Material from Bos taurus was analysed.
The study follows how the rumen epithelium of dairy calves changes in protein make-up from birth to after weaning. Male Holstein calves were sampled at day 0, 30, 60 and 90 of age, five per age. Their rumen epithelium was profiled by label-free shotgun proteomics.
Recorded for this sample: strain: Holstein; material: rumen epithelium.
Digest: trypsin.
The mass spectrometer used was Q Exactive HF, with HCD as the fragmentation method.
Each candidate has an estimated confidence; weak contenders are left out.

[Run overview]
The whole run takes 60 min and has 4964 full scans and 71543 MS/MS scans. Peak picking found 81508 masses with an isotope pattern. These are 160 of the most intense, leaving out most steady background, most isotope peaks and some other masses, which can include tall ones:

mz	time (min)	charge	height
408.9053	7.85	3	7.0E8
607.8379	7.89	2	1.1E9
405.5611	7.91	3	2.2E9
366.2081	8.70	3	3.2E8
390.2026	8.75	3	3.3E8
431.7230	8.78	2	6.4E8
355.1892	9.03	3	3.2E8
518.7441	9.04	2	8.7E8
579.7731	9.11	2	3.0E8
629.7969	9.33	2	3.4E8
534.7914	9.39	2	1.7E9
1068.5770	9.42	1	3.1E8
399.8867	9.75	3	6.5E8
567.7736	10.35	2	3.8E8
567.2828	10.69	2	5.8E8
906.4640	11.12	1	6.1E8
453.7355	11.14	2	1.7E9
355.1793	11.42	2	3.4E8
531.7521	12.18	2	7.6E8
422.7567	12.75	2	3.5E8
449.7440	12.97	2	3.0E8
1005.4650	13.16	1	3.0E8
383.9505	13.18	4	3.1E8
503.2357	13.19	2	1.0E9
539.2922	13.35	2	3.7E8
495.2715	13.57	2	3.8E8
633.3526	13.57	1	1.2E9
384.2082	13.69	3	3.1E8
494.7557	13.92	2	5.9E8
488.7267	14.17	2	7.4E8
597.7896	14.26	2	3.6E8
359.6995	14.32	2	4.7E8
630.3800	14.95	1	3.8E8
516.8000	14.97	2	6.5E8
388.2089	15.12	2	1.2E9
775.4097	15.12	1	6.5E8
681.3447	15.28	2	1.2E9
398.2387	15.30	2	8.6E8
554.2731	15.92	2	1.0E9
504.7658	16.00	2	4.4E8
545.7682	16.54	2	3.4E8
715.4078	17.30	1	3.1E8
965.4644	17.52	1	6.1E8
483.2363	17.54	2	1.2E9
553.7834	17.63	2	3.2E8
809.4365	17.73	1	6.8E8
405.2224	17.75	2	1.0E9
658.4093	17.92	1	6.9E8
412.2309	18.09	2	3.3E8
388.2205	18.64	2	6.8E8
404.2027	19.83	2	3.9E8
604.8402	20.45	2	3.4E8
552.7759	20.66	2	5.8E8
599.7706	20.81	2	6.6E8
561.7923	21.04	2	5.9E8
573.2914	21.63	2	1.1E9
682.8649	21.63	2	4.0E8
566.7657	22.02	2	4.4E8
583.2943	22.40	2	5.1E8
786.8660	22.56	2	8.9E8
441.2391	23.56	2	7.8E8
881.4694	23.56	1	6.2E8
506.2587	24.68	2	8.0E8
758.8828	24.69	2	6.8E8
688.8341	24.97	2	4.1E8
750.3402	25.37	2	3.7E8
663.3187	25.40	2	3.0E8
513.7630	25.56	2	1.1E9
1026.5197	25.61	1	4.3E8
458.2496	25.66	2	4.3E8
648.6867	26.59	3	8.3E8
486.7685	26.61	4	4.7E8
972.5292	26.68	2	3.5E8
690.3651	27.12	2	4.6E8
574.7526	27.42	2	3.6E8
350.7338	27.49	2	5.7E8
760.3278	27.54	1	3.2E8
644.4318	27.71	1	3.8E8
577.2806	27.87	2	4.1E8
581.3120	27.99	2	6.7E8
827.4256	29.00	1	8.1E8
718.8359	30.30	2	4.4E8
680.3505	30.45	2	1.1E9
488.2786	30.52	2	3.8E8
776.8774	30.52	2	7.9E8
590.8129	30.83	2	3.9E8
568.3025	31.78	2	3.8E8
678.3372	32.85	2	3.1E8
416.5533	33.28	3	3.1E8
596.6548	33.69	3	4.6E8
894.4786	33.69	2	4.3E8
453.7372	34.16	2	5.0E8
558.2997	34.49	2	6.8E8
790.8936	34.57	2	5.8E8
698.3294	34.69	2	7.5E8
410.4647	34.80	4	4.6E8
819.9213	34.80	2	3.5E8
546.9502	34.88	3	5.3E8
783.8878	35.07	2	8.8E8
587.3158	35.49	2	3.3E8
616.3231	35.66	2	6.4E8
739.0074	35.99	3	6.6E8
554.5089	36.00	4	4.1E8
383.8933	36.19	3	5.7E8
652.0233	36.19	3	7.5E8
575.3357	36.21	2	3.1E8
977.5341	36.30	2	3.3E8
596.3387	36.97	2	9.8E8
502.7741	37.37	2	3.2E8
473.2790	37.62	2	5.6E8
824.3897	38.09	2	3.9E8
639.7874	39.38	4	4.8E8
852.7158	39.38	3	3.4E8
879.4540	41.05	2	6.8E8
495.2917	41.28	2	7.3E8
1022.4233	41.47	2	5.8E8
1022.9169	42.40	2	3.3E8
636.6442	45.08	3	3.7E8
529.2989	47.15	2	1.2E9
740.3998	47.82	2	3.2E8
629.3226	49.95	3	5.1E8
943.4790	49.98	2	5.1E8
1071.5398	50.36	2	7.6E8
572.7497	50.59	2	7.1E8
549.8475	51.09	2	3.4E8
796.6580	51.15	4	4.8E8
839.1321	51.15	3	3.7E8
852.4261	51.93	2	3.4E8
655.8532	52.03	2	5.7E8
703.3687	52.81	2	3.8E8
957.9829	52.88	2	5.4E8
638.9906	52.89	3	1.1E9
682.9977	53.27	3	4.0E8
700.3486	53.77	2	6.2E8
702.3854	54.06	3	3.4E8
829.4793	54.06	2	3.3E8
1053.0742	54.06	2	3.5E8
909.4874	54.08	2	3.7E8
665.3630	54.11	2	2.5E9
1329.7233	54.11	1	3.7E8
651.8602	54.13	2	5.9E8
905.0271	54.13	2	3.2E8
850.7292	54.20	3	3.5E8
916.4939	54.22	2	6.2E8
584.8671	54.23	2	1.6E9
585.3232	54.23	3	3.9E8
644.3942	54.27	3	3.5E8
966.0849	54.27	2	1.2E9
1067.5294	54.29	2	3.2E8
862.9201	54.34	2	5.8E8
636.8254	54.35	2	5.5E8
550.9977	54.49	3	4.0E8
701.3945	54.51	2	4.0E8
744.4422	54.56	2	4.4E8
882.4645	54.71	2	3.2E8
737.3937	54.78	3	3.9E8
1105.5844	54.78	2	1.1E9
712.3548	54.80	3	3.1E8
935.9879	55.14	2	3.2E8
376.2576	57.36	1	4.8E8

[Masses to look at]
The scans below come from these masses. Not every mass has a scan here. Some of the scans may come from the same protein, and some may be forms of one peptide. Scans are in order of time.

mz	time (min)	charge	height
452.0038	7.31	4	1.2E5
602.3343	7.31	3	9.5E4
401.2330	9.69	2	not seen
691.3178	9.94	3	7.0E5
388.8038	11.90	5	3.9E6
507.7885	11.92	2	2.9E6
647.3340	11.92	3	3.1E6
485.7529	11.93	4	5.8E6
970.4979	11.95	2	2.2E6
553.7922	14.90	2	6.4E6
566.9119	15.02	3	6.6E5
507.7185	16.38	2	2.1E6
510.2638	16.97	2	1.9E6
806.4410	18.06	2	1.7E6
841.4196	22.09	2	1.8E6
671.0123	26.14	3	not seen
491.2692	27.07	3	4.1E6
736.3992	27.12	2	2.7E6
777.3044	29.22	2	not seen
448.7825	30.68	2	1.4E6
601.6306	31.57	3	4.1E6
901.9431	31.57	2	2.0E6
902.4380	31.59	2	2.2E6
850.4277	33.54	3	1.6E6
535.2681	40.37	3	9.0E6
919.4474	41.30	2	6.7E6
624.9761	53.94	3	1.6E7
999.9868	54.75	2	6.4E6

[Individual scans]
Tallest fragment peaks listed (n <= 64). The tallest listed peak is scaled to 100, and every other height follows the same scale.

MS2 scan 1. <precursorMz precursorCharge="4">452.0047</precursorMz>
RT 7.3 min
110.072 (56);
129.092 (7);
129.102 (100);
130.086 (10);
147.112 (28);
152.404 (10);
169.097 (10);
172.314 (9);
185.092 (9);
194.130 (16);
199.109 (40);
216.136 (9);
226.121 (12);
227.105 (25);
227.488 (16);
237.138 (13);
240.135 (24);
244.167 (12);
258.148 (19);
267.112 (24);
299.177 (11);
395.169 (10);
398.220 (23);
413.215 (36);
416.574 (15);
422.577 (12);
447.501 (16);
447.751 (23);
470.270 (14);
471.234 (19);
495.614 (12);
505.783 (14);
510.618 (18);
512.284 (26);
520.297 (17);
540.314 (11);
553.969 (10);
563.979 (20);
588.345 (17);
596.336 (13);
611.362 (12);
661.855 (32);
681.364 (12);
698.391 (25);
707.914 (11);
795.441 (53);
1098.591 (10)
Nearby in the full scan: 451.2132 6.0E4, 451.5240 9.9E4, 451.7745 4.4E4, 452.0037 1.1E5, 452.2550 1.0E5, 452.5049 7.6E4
Peak labels: 147.112 (y1) | 413.215 (y3) | 512.284 (y4) | 611.362 (y5) | 698.391 (y6) | 661.855 (y12++) | 227.105 (b2) | 795.441 (b7) | 398.220 (b7++) | 505.783 (b9++) | 510.618 (b14+++) | 129.102 (y1-H2O) | 130.086 (y1-NH3) | 258.148 (y2-H2O) | 681.364 (y6-NH3) | 169.097 (b3-H2O++) | 199.109 (a2) | 447.501 (p-H2O++++) | 447.751 (p-NH3++++) | 185.092 (int. PS) | 216.136 (int. SK) | 267.112 (int. HE) | 110.072 (imm. H)
Potential peptides: {"PEKKPQSSKPSVVHEK": "99%"}
Protein: Calpastatin (Q9XSX1)

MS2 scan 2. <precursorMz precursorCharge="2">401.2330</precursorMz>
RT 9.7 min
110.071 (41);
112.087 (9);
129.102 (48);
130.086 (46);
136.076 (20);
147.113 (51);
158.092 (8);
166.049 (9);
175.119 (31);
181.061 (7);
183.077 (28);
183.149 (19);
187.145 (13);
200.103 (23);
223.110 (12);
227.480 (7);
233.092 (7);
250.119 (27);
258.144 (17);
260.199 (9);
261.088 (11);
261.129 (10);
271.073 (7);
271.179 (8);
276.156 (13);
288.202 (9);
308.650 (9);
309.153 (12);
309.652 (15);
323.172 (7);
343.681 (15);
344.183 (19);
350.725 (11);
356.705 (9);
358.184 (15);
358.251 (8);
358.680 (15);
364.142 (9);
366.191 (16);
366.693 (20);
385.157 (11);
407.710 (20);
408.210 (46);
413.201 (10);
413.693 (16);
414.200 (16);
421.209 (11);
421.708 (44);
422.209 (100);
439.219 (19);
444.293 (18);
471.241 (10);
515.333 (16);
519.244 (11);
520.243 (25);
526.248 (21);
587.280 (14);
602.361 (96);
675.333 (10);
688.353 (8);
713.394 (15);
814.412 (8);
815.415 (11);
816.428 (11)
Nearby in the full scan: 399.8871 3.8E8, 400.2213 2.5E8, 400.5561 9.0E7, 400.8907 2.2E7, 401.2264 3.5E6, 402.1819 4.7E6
Peak labels: 175.119 (y1) | 288.202 (y2) | 444.293 (y4) | 515.333 (y5) | 602.361 (y6) | 200.103 (b2) | 158.092 (y1-NH3) | 271.179 (y2-NH3) | 713.394 (y7-NH3) | 356.705 (y7-H2O++) | 183.077 (b2-NH3) | 112.087 (imm. R-NH3)
Potential peptides: {"AQSAGVIR": "98%"}
Protein: Calpastatin (Q9XSX1)

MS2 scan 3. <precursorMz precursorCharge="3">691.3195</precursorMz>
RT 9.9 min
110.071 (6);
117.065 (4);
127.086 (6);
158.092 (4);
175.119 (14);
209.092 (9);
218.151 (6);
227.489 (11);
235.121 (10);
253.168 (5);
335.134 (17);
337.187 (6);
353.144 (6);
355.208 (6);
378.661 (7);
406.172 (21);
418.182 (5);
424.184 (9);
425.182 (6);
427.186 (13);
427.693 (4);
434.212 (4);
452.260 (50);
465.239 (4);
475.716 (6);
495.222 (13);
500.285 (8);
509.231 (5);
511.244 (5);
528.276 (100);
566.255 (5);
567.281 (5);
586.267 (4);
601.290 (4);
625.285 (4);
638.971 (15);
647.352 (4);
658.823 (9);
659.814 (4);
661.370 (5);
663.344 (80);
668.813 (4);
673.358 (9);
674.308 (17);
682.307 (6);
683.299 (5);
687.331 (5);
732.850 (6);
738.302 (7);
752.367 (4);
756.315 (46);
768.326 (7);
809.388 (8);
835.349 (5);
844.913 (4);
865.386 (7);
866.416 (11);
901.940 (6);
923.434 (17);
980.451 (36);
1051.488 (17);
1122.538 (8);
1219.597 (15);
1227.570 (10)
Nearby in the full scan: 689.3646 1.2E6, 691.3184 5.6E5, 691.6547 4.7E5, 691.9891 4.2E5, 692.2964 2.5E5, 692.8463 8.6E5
Peak labels: 218.151 (y2) | 355.208 (y3) | 452.260 (y4) | 567.281 (y5) | 752.367 (y7) | 809.388 (y8) | 866.416 (y9) | 923.434 (y10) | 980.451 (y11) | 1051.488 (y12) | 1122.538 (y13) | 1219.597 (y14) | 658.823 (y15++) | 687.331 (y16++) | 756.315 (b9) | 601.290 (y14-H2O++) | 209.092 (b2-H2O) | 353.144 (b4-H2O) | 424.184 (b5-H2O) | 495.222 (b6-H2O) | 566.255 (b7-H2O) | 738.302 (b9-H2O) | 835.349 (b10-H2O) | 337.187 (int. PPAA) | 110.071 (imm. H)
Potential peptides: {"EPGSAAADGPPAAGGGGGQDPHAK": "99%"}
Protein: Thioredoxin domain-containing protein 5 (TXNDC5, A0A3Q1LUG9)

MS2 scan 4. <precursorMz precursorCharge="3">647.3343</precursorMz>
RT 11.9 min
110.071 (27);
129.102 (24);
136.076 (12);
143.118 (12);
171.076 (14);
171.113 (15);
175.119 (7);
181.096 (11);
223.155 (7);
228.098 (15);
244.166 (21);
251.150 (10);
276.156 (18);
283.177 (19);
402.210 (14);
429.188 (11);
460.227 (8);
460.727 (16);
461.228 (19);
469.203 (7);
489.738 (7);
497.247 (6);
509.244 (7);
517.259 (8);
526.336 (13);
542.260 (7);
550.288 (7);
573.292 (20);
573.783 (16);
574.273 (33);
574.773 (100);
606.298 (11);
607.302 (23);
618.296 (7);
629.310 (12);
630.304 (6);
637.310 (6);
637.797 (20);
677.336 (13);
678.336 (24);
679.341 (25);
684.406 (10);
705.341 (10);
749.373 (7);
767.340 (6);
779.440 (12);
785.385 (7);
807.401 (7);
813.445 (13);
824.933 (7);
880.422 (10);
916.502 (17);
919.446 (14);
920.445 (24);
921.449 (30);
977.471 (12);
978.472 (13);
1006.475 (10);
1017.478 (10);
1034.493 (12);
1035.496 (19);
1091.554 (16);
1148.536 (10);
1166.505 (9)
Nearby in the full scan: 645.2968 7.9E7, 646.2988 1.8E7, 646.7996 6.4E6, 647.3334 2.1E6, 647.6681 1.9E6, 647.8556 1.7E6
Peak labels: 244.166 (y2) | 526.336 (y5) | 684.406 (y7) | 813.445 (y8) | 824.933 (y15++) | 429.188 (b3) | 129.102 (y1-H2O) | 110.071 (imm. H) | 136.076 (imm. Y)
Potential peptides: {"YQHLLDDNKEGTPGKPK": "90%"}
Protein: Calpastatin (Q9XSX1)

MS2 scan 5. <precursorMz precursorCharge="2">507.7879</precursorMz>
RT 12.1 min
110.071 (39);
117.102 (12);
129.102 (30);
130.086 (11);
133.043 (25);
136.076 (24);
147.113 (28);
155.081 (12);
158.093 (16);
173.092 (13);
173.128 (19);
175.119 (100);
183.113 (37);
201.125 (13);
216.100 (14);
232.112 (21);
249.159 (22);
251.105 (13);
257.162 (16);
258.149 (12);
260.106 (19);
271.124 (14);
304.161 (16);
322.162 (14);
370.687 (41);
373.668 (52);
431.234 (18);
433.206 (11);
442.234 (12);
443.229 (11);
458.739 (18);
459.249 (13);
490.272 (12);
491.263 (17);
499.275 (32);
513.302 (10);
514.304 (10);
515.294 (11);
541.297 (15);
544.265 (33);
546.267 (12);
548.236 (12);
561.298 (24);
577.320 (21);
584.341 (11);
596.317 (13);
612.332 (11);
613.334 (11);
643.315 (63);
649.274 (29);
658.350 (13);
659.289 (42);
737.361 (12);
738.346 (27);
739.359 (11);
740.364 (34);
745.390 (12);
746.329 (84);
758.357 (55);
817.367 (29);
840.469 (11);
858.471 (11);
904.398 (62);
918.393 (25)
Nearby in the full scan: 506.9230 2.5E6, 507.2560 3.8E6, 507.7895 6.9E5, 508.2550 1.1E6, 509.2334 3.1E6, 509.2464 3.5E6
Peak labels: 175.119 (y1) | 304.161 (y2) | 745.390 (y6) | 858.471 (y7) | 840.469 (b7) | 158.093 (y1-NH3) | 499.275 (p-NH3++)
Potential peptides: {"RLQEALER": "40%", "RLAELQER": "20%"}
Another sequence also explains some of the peaks.
Protein: L-caldesmon (Q8HYY3), if the peptide is right

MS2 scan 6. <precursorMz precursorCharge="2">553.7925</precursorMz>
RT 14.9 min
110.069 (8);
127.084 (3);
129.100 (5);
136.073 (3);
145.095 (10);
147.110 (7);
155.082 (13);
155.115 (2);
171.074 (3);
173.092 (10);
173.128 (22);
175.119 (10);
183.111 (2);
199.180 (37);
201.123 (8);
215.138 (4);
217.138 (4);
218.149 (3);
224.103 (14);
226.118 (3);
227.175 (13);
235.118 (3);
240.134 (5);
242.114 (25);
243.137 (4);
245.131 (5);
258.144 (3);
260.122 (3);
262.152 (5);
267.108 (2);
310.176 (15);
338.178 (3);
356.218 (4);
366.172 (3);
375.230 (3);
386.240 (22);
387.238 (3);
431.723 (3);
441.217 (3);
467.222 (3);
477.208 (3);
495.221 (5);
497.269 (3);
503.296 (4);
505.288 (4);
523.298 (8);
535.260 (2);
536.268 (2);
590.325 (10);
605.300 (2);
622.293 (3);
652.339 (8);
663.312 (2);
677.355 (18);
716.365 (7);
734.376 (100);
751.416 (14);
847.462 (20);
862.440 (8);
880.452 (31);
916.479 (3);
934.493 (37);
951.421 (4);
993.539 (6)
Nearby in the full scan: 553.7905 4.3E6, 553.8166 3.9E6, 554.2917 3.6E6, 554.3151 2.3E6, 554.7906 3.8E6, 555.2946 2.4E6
Peak labels: 175.119 (y1) | 262.152 (y2) | 375.230 (y3) | 503.296 (y4) | 590.325 (y5) | 677.355 (y6) | 734.376 (y7) | 847.462 (y8) | 934.493 (y9) | 173.092 (b2) | 260.122 (b3) | 716.365 (y7-H2O) | 916.479 (y9-H2O) | 155.082 (b2-H2O) | 242.114 (b3-H2O) | 145.095 (a2) | 173.128 (int. SL-CO) | 183.111 (int. SL-H2O) | 201.123 (int. SL) | 240.134 (int. SLG-H2O) | 258.144 (int. SLG)
Potential peptides: {"ATSLGSSQLSR": "99%"}
Protein: Calpastatin (Q9XSX1)

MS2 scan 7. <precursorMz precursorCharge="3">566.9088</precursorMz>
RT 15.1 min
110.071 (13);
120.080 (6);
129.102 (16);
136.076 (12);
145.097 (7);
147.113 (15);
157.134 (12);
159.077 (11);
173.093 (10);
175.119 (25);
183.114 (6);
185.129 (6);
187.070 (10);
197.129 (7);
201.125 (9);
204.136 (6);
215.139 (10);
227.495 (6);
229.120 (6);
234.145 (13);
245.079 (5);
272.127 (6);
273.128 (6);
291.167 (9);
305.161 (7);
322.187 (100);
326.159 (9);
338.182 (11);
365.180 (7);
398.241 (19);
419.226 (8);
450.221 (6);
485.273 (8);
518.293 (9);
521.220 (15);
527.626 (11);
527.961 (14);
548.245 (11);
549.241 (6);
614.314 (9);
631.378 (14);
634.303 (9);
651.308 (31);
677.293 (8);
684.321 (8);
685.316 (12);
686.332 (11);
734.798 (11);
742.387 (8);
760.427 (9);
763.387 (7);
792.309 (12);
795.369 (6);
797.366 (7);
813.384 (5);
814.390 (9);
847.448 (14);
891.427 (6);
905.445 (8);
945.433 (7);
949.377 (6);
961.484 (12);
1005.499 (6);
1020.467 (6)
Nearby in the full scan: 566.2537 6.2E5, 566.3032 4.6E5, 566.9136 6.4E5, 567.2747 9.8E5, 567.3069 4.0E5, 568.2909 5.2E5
Peak labels: 175.119 (y1) | 338.182 (y2) | 651.308 (y5) | 326.159 (y5++) | 677.293 (y11++) | 136.076 (imm. Y)
Potential peptides: {"KC[Carbamidomethyl]GEDEETVPSEYR": "90%"}
Protein: Calpastatin (Q9XSX1)

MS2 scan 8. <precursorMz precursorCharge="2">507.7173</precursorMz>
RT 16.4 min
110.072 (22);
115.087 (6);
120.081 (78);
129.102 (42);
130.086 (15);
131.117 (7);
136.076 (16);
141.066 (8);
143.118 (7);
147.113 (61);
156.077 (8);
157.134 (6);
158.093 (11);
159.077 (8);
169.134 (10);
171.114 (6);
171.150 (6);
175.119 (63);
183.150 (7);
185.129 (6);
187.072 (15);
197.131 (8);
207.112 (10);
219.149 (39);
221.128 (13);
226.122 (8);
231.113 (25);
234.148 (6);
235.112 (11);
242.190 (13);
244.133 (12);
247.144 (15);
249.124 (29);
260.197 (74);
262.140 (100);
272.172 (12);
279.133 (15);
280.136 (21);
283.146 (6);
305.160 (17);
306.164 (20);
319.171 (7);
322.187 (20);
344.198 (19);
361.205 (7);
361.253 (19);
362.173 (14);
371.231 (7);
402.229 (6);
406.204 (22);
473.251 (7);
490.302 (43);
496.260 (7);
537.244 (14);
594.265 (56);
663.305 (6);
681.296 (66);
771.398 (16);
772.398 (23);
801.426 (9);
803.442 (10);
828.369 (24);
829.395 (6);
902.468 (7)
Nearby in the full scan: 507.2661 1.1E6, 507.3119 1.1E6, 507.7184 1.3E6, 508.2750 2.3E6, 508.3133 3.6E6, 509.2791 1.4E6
Peak labels: 175.119 (y1) | 319.171 (y3) | 406.204 (y4) | 537.244 (y5) | 594.265 (y6) | 681.296 (y7) | 828.369 (y8) | 187.072 (b2) | 158.093 (y1-NH3) | 159.077 (a2) | 120.081 (imm. F)
Potential peptides: {"ADFSGMSSGR": "99%"}
Protein: Serpin B6 (SERPINB6, O02739)

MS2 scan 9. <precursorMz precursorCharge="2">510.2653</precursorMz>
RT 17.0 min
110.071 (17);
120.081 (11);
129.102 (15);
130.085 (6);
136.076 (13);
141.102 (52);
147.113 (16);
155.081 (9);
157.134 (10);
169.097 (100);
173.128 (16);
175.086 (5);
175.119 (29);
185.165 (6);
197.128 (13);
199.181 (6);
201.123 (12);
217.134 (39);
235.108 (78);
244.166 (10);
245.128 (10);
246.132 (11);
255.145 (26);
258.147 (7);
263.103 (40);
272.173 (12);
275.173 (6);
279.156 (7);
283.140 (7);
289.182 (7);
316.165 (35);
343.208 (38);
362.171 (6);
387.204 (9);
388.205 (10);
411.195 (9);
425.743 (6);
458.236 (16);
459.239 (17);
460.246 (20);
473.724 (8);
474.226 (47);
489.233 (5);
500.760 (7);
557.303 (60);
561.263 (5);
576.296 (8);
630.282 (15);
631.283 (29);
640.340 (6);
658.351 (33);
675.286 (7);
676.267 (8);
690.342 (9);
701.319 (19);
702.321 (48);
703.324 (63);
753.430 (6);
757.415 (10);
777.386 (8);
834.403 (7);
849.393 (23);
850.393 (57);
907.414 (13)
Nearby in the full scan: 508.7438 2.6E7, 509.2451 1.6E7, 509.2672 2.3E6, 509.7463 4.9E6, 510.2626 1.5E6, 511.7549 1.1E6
Peak labels: 147.113 (y1) | 275.173 (y2) | 460.246 (y4) | 557.303 (y5) | 279.156 (y5++) | 658.351 (y6) | 757.415 (y7) | 263.103 (b2) | 362.171 (b3) | 129.102 (y1-H2O) | 130.085 (y1-NH3) | 258.147 (y2-NH3) | 640.340 (y6-H2O) | 235.108 (a2) | 283.140 (int. PGQ) | 411.195 (int. PGQQ) | 120.081 (imm. F)
Potential peptides: {"DFVTPGQQK": "90%"}
Protein: Transmembrane protein 109 (TMEM109, Q29RH9)

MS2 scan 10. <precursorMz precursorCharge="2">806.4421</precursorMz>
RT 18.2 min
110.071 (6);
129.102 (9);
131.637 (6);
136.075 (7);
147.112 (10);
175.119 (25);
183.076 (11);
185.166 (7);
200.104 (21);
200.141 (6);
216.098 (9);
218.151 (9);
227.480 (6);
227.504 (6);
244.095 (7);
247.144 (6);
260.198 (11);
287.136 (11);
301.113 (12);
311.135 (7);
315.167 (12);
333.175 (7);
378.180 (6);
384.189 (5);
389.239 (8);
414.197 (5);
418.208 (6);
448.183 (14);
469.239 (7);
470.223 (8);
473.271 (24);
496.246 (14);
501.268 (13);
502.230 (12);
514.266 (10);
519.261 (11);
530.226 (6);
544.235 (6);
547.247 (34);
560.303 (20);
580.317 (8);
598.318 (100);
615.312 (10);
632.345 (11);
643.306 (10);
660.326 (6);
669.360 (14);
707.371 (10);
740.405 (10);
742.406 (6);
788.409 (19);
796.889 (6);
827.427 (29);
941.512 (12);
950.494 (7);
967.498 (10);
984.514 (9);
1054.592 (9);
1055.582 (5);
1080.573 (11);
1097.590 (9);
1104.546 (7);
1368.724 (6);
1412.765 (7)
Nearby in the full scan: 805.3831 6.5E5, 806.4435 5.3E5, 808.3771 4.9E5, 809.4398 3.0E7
Peak labels: 147.112 (y1) | 501.268 (y4) | 598.318 (y5) | 669.360 (y6) | 740.405 (y7) | 827.427 (y8) | 200.104 (b2) | 287.136 (b3) | 514.266 (b6) | 941.512 (b10) | 129.102 (y1-H2O) | 580.317 (y5-H2O) | 183.076 (b2-NH3) | 496.246 (b6-H2O) | 216.098 (int. SAG) | 315.167 (int. SAGV)
Potential peptides: {"AQSAGVIRSAAPPQEK with an M+2 precursor": "99%"}
Protein: Calpastatin (Q9XSX1)

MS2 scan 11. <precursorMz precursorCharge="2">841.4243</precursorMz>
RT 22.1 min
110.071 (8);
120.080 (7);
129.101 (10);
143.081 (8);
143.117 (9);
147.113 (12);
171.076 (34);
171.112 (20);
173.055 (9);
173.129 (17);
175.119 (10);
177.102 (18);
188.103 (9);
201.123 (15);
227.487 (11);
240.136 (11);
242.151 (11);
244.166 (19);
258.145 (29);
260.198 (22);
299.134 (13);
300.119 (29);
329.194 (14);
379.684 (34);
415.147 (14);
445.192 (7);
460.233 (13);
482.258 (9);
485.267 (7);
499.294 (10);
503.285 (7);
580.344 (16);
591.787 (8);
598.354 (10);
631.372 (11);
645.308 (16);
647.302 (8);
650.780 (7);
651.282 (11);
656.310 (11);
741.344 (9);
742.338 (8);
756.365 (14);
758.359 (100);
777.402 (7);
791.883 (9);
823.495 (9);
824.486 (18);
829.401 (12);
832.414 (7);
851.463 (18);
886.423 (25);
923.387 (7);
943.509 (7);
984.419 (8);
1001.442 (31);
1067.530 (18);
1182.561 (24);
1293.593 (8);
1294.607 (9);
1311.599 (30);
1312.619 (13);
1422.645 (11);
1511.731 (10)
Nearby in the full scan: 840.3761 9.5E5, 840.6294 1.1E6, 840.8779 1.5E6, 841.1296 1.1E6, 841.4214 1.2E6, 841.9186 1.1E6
Peak labels: 147.113 (y1) | 260.198 (y2) | 503.285 (y4) | 631.372 (y5) | 851.463 (y7) | 1067.530 (y9) | 1182.561 (y10) | 591.787 (y10++) | 1311.599 (y11) | 656.310 (y11++) | 1511.731 (y13) | 756.365 (y13++) | 791.883 (y14++) | 171.112 (b2) | 258.145 (b3) | 1422.645 (b13) | 129.101 (y1-H2O) | 485.267 (y4-H2O) | 777.402 (y6-NH3) | 1293.593 (y11-H2O) | 647.302 (y11-H2O++) | 240.136 (b3-H2O) | 482.258 (b5-H2O) | 645.308 (b12-H2O++) | 143.117 (a2) | 832.414 (p-H2O++) | 445.192 (int. SLED) | 1294.607 (y11-H2O isotope)
Potential peptides: {"VASLEDSEGYKQDLK": "90%"}
Protein: Cytoskeleton associated protein 4 (CKAP4, F1ME65)

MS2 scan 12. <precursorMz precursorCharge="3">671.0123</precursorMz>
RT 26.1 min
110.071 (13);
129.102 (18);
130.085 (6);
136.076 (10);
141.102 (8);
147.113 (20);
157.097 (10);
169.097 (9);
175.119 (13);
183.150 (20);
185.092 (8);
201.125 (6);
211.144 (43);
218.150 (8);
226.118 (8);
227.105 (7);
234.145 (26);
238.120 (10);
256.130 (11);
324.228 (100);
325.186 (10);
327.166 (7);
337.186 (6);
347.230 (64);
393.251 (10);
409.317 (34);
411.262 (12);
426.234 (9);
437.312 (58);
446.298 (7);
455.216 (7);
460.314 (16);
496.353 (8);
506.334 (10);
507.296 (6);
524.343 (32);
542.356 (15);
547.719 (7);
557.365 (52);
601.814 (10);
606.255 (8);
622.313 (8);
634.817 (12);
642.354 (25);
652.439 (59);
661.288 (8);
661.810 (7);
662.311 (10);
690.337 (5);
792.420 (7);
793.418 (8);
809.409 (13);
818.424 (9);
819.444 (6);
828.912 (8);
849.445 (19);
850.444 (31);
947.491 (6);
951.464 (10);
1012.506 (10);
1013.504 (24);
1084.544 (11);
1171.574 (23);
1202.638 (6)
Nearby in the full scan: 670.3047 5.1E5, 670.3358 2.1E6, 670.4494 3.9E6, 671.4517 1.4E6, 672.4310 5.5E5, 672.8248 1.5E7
Peak labels: 147.113 (y1) | 218.150 (y2) | 690.337 (y6) | 818.424 (y7) | 1202.638 (y11) | 601.814 (y11++) | 828.912 (y15++) | 809.409 (b7) | 129.102 (y1-H2O) | 130.085 (y1-NH3) | 201.125 (y2-NH3) | 337.186 (b3-H2O) | 169.097 (b3-H2O++)
Potential peptides: {"KPEPELDPSSIKEVDEAK": "90%"}
Protein: Calpastatin (Q9XSX1)
Probable second peptide in the scan: APSAYGGLSVSSSR (2+, m/z 669.83): 175.119 (y1) | 256.130 (b3) | 327.166 (b4) | 622.313 (y6) | 792.420 (y8) | 849.445 (y9) | 1012.506 (y10)

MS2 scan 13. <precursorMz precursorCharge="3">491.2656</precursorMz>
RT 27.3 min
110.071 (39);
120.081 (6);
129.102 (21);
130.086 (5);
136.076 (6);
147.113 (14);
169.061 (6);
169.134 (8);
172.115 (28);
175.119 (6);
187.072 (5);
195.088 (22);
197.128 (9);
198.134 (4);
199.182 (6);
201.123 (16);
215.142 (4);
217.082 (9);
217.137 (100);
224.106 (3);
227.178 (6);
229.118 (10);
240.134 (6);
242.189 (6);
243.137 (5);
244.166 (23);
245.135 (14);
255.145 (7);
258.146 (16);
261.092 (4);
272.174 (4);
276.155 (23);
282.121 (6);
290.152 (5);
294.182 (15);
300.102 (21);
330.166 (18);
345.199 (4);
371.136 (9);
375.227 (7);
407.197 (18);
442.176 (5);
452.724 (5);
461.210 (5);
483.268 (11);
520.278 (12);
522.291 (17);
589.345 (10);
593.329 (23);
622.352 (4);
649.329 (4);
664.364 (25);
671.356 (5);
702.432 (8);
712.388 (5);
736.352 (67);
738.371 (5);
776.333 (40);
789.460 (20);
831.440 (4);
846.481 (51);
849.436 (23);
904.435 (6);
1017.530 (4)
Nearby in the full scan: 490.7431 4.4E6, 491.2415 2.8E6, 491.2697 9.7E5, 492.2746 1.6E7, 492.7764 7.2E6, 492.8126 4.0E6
Peak labels: 147.113 (y1) | 276.155 (y2) | 375.227 (y3) | 522.291 (y4) | 593.329 (y5) | 129.102 (y1-H2O) | 130.086 (y1-NH3) | 258.146 (y2-H2O) | 110.071 (imm. H) | 120.081 (imm. F)
Potential peptides: {"C[Carbamidomethyl]KTPHRVAFVEK": "85%"}
Probable second peptide in the scan: MLSEIMEK (2+, m/z 490.74): 407.197 (y3) | 520.278 (y4) | 736.352 (y6) | 849.436 (y7)

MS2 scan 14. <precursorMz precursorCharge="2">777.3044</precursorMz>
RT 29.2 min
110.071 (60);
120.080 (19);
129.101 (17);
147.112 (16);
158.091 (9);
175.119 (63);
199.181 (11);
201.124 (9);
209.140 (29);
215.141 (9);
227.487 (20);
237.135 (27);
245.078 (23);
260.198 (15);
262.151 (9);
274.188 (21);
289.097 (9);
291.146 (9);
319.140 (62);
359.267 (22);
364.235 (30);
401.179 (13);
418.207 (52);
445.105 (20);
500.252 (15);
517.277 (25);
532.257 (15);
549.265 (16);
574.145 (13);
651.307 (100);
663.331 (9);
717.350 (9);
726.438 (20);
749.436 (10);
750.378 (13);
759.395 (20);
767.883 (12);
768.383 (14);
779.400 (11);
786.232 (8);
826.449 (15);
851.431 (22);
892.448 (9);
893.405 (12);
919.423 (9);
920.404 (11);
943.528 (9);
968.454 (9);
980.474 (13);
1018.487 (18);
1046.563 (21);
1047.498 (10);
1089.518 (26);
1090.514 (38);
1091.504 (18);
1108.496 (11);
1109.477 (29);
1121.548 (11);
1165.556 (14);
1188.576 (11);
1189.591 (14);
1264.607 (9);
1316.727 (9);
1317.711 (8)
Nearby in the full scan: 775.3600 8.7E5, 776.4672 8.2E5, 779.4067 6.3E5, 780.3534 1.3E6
Peak labels: 175.119 (y1) | 651.307 (y5) | 750.378 (y6) | 851.431 (y7) | 980.474 (y8) | 445.105 (b4) | 574.145 (b5) | 158.091 (y1-NH3) | 1091.504 (y9-H2O) | 786.232 (b7-H2O)
Potential peptides: {"C[Pyro-carbamidomethyl]GEDEETVPSEYR": "70%"}
Protein: Calpastatin (Q9XSX1), if the peptide is right

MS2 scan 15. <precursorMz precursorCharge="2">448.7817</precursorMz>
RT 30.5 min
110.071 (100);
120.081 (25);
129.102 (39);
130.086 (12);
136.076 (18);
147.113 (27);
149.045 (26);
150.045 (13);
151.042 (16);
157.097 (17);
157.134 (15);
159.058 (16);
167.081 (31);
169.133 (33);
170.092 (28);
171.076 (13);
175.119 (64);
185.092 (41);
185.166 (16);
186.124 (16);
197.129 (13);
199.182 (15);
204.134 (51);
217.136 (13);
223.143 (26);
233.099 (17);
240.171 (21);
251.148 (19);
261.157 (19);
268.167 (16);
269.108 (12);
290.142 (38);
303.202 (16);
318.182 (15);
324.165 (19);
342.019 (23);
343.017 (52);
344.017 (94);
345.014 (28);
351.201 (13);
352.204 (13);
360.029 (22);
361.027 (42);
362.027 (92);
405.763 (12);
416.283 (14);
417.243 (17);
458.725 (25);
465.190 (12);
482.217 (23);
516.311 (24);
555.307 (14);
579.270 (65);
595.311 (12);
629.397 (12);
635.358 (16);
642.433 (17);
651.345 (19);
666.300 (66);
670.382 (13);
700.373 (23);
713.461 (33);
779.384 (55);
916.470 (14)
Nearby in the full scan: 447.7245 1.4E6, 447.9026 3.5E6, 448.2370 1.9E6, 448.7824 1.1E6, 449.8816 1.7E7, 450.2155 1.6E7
Peak labels: 175.119 (y1) | 516.311 (y4) | 670.382 (y6) | 199.182 (a2)
Potential peptides: {"LLPGDLLR": "90%"}
Protein: Forkhead associated phosphopeptide binding domain 1 (FHAD1, F1MP58)

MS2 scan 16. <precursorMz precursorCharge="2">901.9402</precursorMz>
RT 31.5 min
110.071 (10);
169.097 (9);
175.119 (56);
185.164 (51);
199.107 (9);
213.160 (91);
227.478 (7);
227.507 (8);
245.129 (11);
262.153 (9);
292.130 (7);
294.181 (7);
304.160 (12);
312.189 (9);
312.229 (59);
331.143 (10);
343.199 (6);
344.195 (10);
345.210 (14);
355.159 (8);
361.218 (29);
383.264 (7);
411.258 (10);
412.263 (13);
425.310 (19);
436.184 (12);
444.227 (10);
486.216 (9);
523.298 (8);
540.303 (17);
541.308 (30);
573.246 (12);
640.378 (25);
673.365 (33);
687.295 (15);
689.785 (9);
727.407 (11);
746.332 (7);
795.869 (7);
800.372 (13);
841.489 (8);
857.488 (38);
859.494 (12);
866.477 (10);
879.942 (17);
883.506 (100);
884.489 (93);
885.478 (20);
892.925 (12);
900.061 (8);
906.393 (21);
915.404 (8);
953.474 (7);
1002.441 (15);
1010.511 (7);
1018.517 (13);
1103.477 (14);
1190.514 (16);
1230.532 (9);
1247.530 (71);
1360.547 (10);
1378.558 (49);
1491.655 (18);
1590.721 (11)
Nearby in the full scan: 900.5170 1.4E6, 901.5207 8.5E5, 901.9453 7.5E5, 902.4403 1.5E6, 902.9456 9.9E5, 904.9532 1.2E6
Peak labels: 436.184 (y3) | 573.246 (y4) | 687.295 (y5) | 800.372 (y6) | 915.404 (y7) | 1002.441 (y8) | 1103.477 (y9) | 1190.514 (y10) | 1247.530 (y11) | 1378.558 (y12) | 689.785 (y12++) | 1491.655 (y13) | 746.332 (y13++) | 1590.721 (y14) | 795.869 (y14++) | 213.160 (b2) | 312.229 (b3) | 425.310 (b4) | 1360.547 (y12-H2O) | 185.164 (a2) | 892.925 (p-H2O++) | 110.071 (imm. H)
Potential peptides: {"VIVLMGSTSDLNHC[Carbamidomethyl]EK": "99%"}
Protein: Phosphoribosylaminoimidazole carboxylase (PAICS, F1MN04)

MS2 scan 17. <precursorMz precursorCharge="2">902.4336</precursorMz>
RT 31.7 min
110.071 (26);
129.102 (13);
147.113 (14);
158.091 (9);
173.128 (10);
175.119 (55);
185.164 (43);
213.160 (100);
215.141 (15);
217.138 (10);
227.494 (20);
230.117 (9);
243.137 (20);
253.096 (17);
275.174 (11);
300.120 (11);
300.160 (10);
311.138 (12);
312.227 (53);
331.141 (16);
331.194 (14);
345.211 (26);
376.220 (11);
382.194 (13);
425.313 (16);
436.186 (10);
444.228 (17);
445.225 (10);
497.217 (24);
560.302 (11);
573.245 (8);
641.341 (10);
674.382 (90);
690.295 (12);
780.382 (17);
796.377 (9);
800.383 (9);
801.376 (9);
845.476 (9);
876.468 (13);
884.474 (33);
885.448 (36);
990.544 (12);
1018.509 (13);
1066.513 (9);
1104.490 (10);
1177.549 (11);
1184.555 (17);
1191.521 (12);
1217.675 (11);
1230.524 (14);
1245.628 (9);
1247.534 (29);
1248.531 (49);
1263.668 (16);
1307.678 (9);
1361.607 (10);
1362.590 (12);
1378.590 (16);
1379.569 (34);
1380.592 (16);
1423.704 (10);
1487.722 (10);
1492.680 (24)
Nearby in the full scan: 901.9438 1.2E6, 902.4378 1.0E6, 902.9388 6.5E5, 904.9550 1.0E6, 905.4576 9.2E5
Against scan 16, the neutral mass is about 0.99 Da heavier. The peaks in common include scan 16's b2, b3, b4, y3 and y4. Moved by the same mass: that scan's y11 to 1248.531, y12 to 1379.569.
Peak labels: 147.113 (y1) | 436.186 (y3) | 573.245 (y4) | 1248.531 (y11) | 1379.569 (y12) | 213.160 (b2) | 312.227 (b3) | 425.313 (b4) | 129.102 (y1-H2O) | 185.164 (a2) | 110.071 (imm. H)
Potential peptides: {"VIVLMGSTSDLN[Deamidated]HC[Carbamidomethyl]EK": "80%", "VIVLMGSTSDLNHC[Carbamidomethyl]EK with an M+1 precursor": "10%"}
The 1 Da shift has two readings: isotope or deamidation.
Protein: Phosphoribosylaminoimidazole carboxylase (PAICS, F1MN04)

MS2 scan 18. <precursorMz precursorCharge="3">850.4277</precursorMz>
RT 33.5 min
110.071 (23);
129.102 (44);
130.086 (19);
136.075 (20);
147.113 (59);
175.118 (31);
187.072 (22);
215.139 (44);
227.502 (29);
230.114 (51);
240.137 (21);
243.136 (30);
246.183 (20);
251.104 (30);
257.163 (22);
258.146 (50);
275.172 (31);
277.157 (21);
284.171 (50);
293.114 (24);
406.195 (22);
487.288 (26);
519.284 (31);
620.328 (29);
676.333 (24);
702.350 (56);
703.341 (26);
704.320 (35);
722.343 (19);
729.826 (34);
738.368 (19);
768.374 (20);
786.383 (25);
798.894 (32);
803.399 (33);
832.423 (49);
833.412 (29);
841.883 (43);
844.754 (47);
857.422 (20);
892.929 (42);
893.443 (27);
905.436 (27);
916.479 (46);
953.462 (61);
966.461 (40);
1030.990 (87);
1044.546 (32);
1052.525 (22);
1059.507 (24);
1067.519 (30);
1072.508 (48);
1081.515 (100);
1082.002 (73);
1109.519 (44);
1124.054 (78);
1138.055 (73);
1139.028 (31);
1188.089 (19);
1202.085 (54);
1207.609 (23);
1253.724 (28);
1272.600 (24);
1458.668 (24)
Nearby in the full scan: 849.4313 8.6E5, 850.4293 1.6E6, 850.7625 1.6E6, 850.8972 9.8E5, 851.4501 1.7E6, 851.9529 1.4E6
Peak labels: 147.113 (y1) | 275.172 (y2) | 1052.525 (y9) | 798.894 (y14++) | 953.462 (b9) | 1081.515 (b11) | 857.422 (b16++) | 892.929 (b17++) | 966.461 (b18++) | 1030.990 (b19++) | 1138.055 (b21++) | 1202.085 (b22++) | 129.102 (y1-H2O) | 130.086 (y1-NH3) | 257.163 (y2-H2O) | 258.146 (y2-NH3) | 1072.508 (b20-H2O++) | 844.754 (p-NH3+++)
Potential peptides: {"AAALRPEEDGAFRP[Oxidation]SEAFETLQK": "35%"}
Protein: Cytoskeleton associated protein 4 (CKAP4, F1ME65), if the peptide is right

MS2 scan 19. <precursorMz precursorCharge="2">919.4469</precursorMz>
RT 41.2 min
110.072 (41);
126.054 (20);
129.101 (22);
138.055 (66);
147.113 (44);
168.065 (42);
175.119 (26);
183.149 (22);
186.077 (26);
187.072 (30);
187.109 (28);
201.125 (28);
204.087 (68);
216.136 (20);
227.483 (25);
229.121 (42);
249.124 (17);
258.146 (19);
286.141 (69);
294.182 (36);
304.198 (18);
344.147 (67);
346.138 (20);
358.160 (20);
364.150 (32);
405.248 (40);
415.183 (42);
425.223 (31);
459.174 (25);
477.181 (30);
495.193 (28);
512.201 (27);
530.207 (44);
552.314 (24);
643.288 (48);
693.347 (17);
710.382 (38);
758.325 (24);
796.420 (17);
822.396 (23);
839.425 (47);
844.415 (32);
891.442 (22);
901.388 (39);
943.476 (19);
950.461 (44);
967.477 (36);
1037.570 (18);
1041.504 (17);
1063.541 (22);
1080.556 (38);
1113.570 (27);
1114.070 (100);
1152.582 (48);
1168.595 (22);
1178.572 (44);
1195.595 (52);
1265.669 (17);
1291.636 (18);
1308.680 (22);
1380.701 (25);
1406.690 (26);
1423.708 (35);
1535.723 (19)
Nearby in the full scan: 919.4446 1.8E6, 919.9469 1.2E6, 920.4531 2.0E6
Peak labels: 147.113 (y1) | 1195.595 (y10) | 1308.680 (y11) | 1423.708 (y12) | 187.072 (b2) | 415.183 (b4) | 530.207 (b5) | 643.288 (b6) | 129.101 (y1-H2O) | 1178.572 (y10-NH3) | 1291.636 (y11-NH3) | 1406.690 (y12-NH3) | 512.201 (b5-H2O) | 344.147 (int. DDI) | 358.160 (int. DIE)
Potential peptides: {"ADDIDIEAM[Oxidation]LEAPYKK": "90%"}
Protein: RNA binding motif protein 39 (RBM39, A0ABI0NMH2)

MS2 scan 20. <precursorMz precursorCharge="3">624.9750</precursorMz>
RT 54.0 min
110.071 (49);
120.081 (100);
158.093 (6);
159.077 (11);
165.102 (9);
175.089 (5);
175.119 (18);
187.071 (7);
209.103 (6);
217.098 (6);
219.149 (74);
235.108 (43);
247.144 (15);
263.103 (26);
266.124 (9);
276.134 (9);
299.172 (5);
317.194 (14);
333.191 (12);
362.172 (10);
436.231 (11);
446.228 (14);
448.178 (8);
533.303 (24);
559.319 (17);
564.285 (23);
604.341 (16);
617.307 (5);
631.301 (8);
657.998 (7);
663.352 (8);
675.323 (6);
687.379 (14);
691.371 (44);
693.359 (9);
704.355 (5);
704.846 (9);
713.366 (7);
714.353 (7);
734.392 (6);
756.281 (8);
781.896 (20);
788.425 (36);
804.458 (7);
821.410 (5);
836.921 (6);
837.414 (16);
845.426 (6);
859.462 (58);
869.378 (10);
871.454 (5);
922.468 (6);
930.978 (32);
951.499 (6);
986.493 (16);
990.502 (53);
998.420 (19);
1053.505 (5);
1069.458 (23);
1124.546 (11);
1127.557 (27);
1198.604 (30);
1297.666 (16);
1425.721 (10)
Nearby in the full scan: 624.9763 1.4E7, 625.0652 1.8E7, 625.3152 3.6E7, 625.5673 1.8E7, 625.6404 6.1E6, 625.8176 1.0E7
Peak labels: 175.119 (y1) | 333.191 (y3) | 533.303 (y5) | 604.341 (y6) | 691.371 (y7) | 804.458 (y8) | 559.319 (y11++) | 663.352 (y13++) | 187.071 (b2) | 869.378 (b8) | 998.420 (b9) | 1069.458 (b10) | 158.093 (y1-NH3) | 159.077 (a2) | 110.071 (imm. H)
Potential peptides: {"DAMTEHALEALSASLGTR": "99%"}
Protein: Calpastatin (Q9XSX1)

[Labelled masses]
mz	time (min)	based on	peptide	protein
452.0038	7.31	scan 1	PEKKPQSSKPSVVHEK	Calpastatin (Q9XSX1)
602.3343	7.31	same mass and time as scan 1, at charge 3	PEKKPQSSKPSVVHEK	Calpastatin (Q9XSX1)
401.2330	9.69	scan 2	AQSAGVIR	Calpastatin (Q9XSX1)
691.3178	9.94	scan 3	EPGSAAADGPPAAGGGGGQDPHAK	TXNDC5
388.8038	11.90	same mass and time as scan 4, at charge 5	YQHLLDDNKEGTPGKPK	Calpastatin (Q9XSX1)
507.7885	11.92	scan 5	RLQEALER (only a guess)	L-caldesmon (Q8HYY3), if the peptide is right
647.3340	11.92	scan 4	YQHLLDDNKEGTPGKPK	Calpastatin (Q9XSX1)
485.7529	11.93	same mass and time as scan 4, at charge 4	YQHLLDDNKEGTPGKPK	Calpastatin (Q9XSX1)
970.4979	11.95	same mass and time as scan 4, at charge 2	YQHLLDDNKEGTPGKPK	Calpastatin (Q9XSX1)
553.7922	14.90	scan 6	ATSLGSSQLSR	Calpastatin (Q9XSX1)
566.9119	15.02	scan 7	KC[Carbamidomethyl]GEDEETVPSEYR	Calpastatin (Q9XSX1)
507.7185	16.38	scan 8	ADFSGMSSGR	SERPINB6
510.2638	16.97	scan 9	DFVTPGQQK	TMEM109
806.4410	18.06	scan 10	AQSAGVIRSAAPPQEK with an M+2 precursor	Calpastatin (Q9XSX1)
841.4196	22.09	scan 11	VASLEDSEGYKQDLK	CKAP4
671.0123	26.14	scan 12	KPEPELDPSSIKEVDEAK	Calpastatin (Q9XSX1)
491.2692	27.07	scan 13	C[Carbamidomethyl]KTPHRVAFVEK	-
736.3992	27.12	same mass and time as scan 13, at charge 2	C[Carbamidomethyl]KTPHRVAFVEK	-
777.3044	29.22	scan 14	C[Pyro-carbamidomethyl]GEDEETVPSEYR (uncertain)	Calpastatin (Q9XSX1), if the peptide is right
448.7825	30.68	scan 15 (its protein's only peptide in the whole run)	LLPGDLLR	FHAD1 (rests on one peptide)
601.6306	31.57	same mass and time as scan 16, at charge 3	VIVLMGSTSDLNHC[Carbamidomethyl]EK	PAICS
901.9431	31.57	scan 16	VIVLMGSTSDLNHC[Carbamidomethyl]EK	PAICS
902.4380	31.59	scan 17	VIVLMGSTSDLN[Deamidated]HC[Carbamidomethyl]EK (uncertain)	PAICS
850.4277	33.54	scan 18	AAALRPEEDGAFRP[Oxidation]SEAFETLQK (only a guess)	CKAP4, if the peptide is right
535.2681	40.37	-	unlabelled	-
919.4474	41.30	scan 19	ADDIDIEAM[Oxidation]LEAPYKK	RBM39
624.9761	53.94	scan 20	DAMTEHALEALSASLGTR	Calpastatin (Q9XSX1)
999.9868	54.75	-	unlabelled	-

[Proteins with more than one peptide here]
- Scans 1, 2, 4, 6, 7, 10, 12 and 20: 8 peptides of Calpastatin (Q9XSX1). These scans cover residues 34-44, 103-118, 333-348, 355-390, 398-411 and 690-706 of its 786 residues. Scan 14 may belong here too.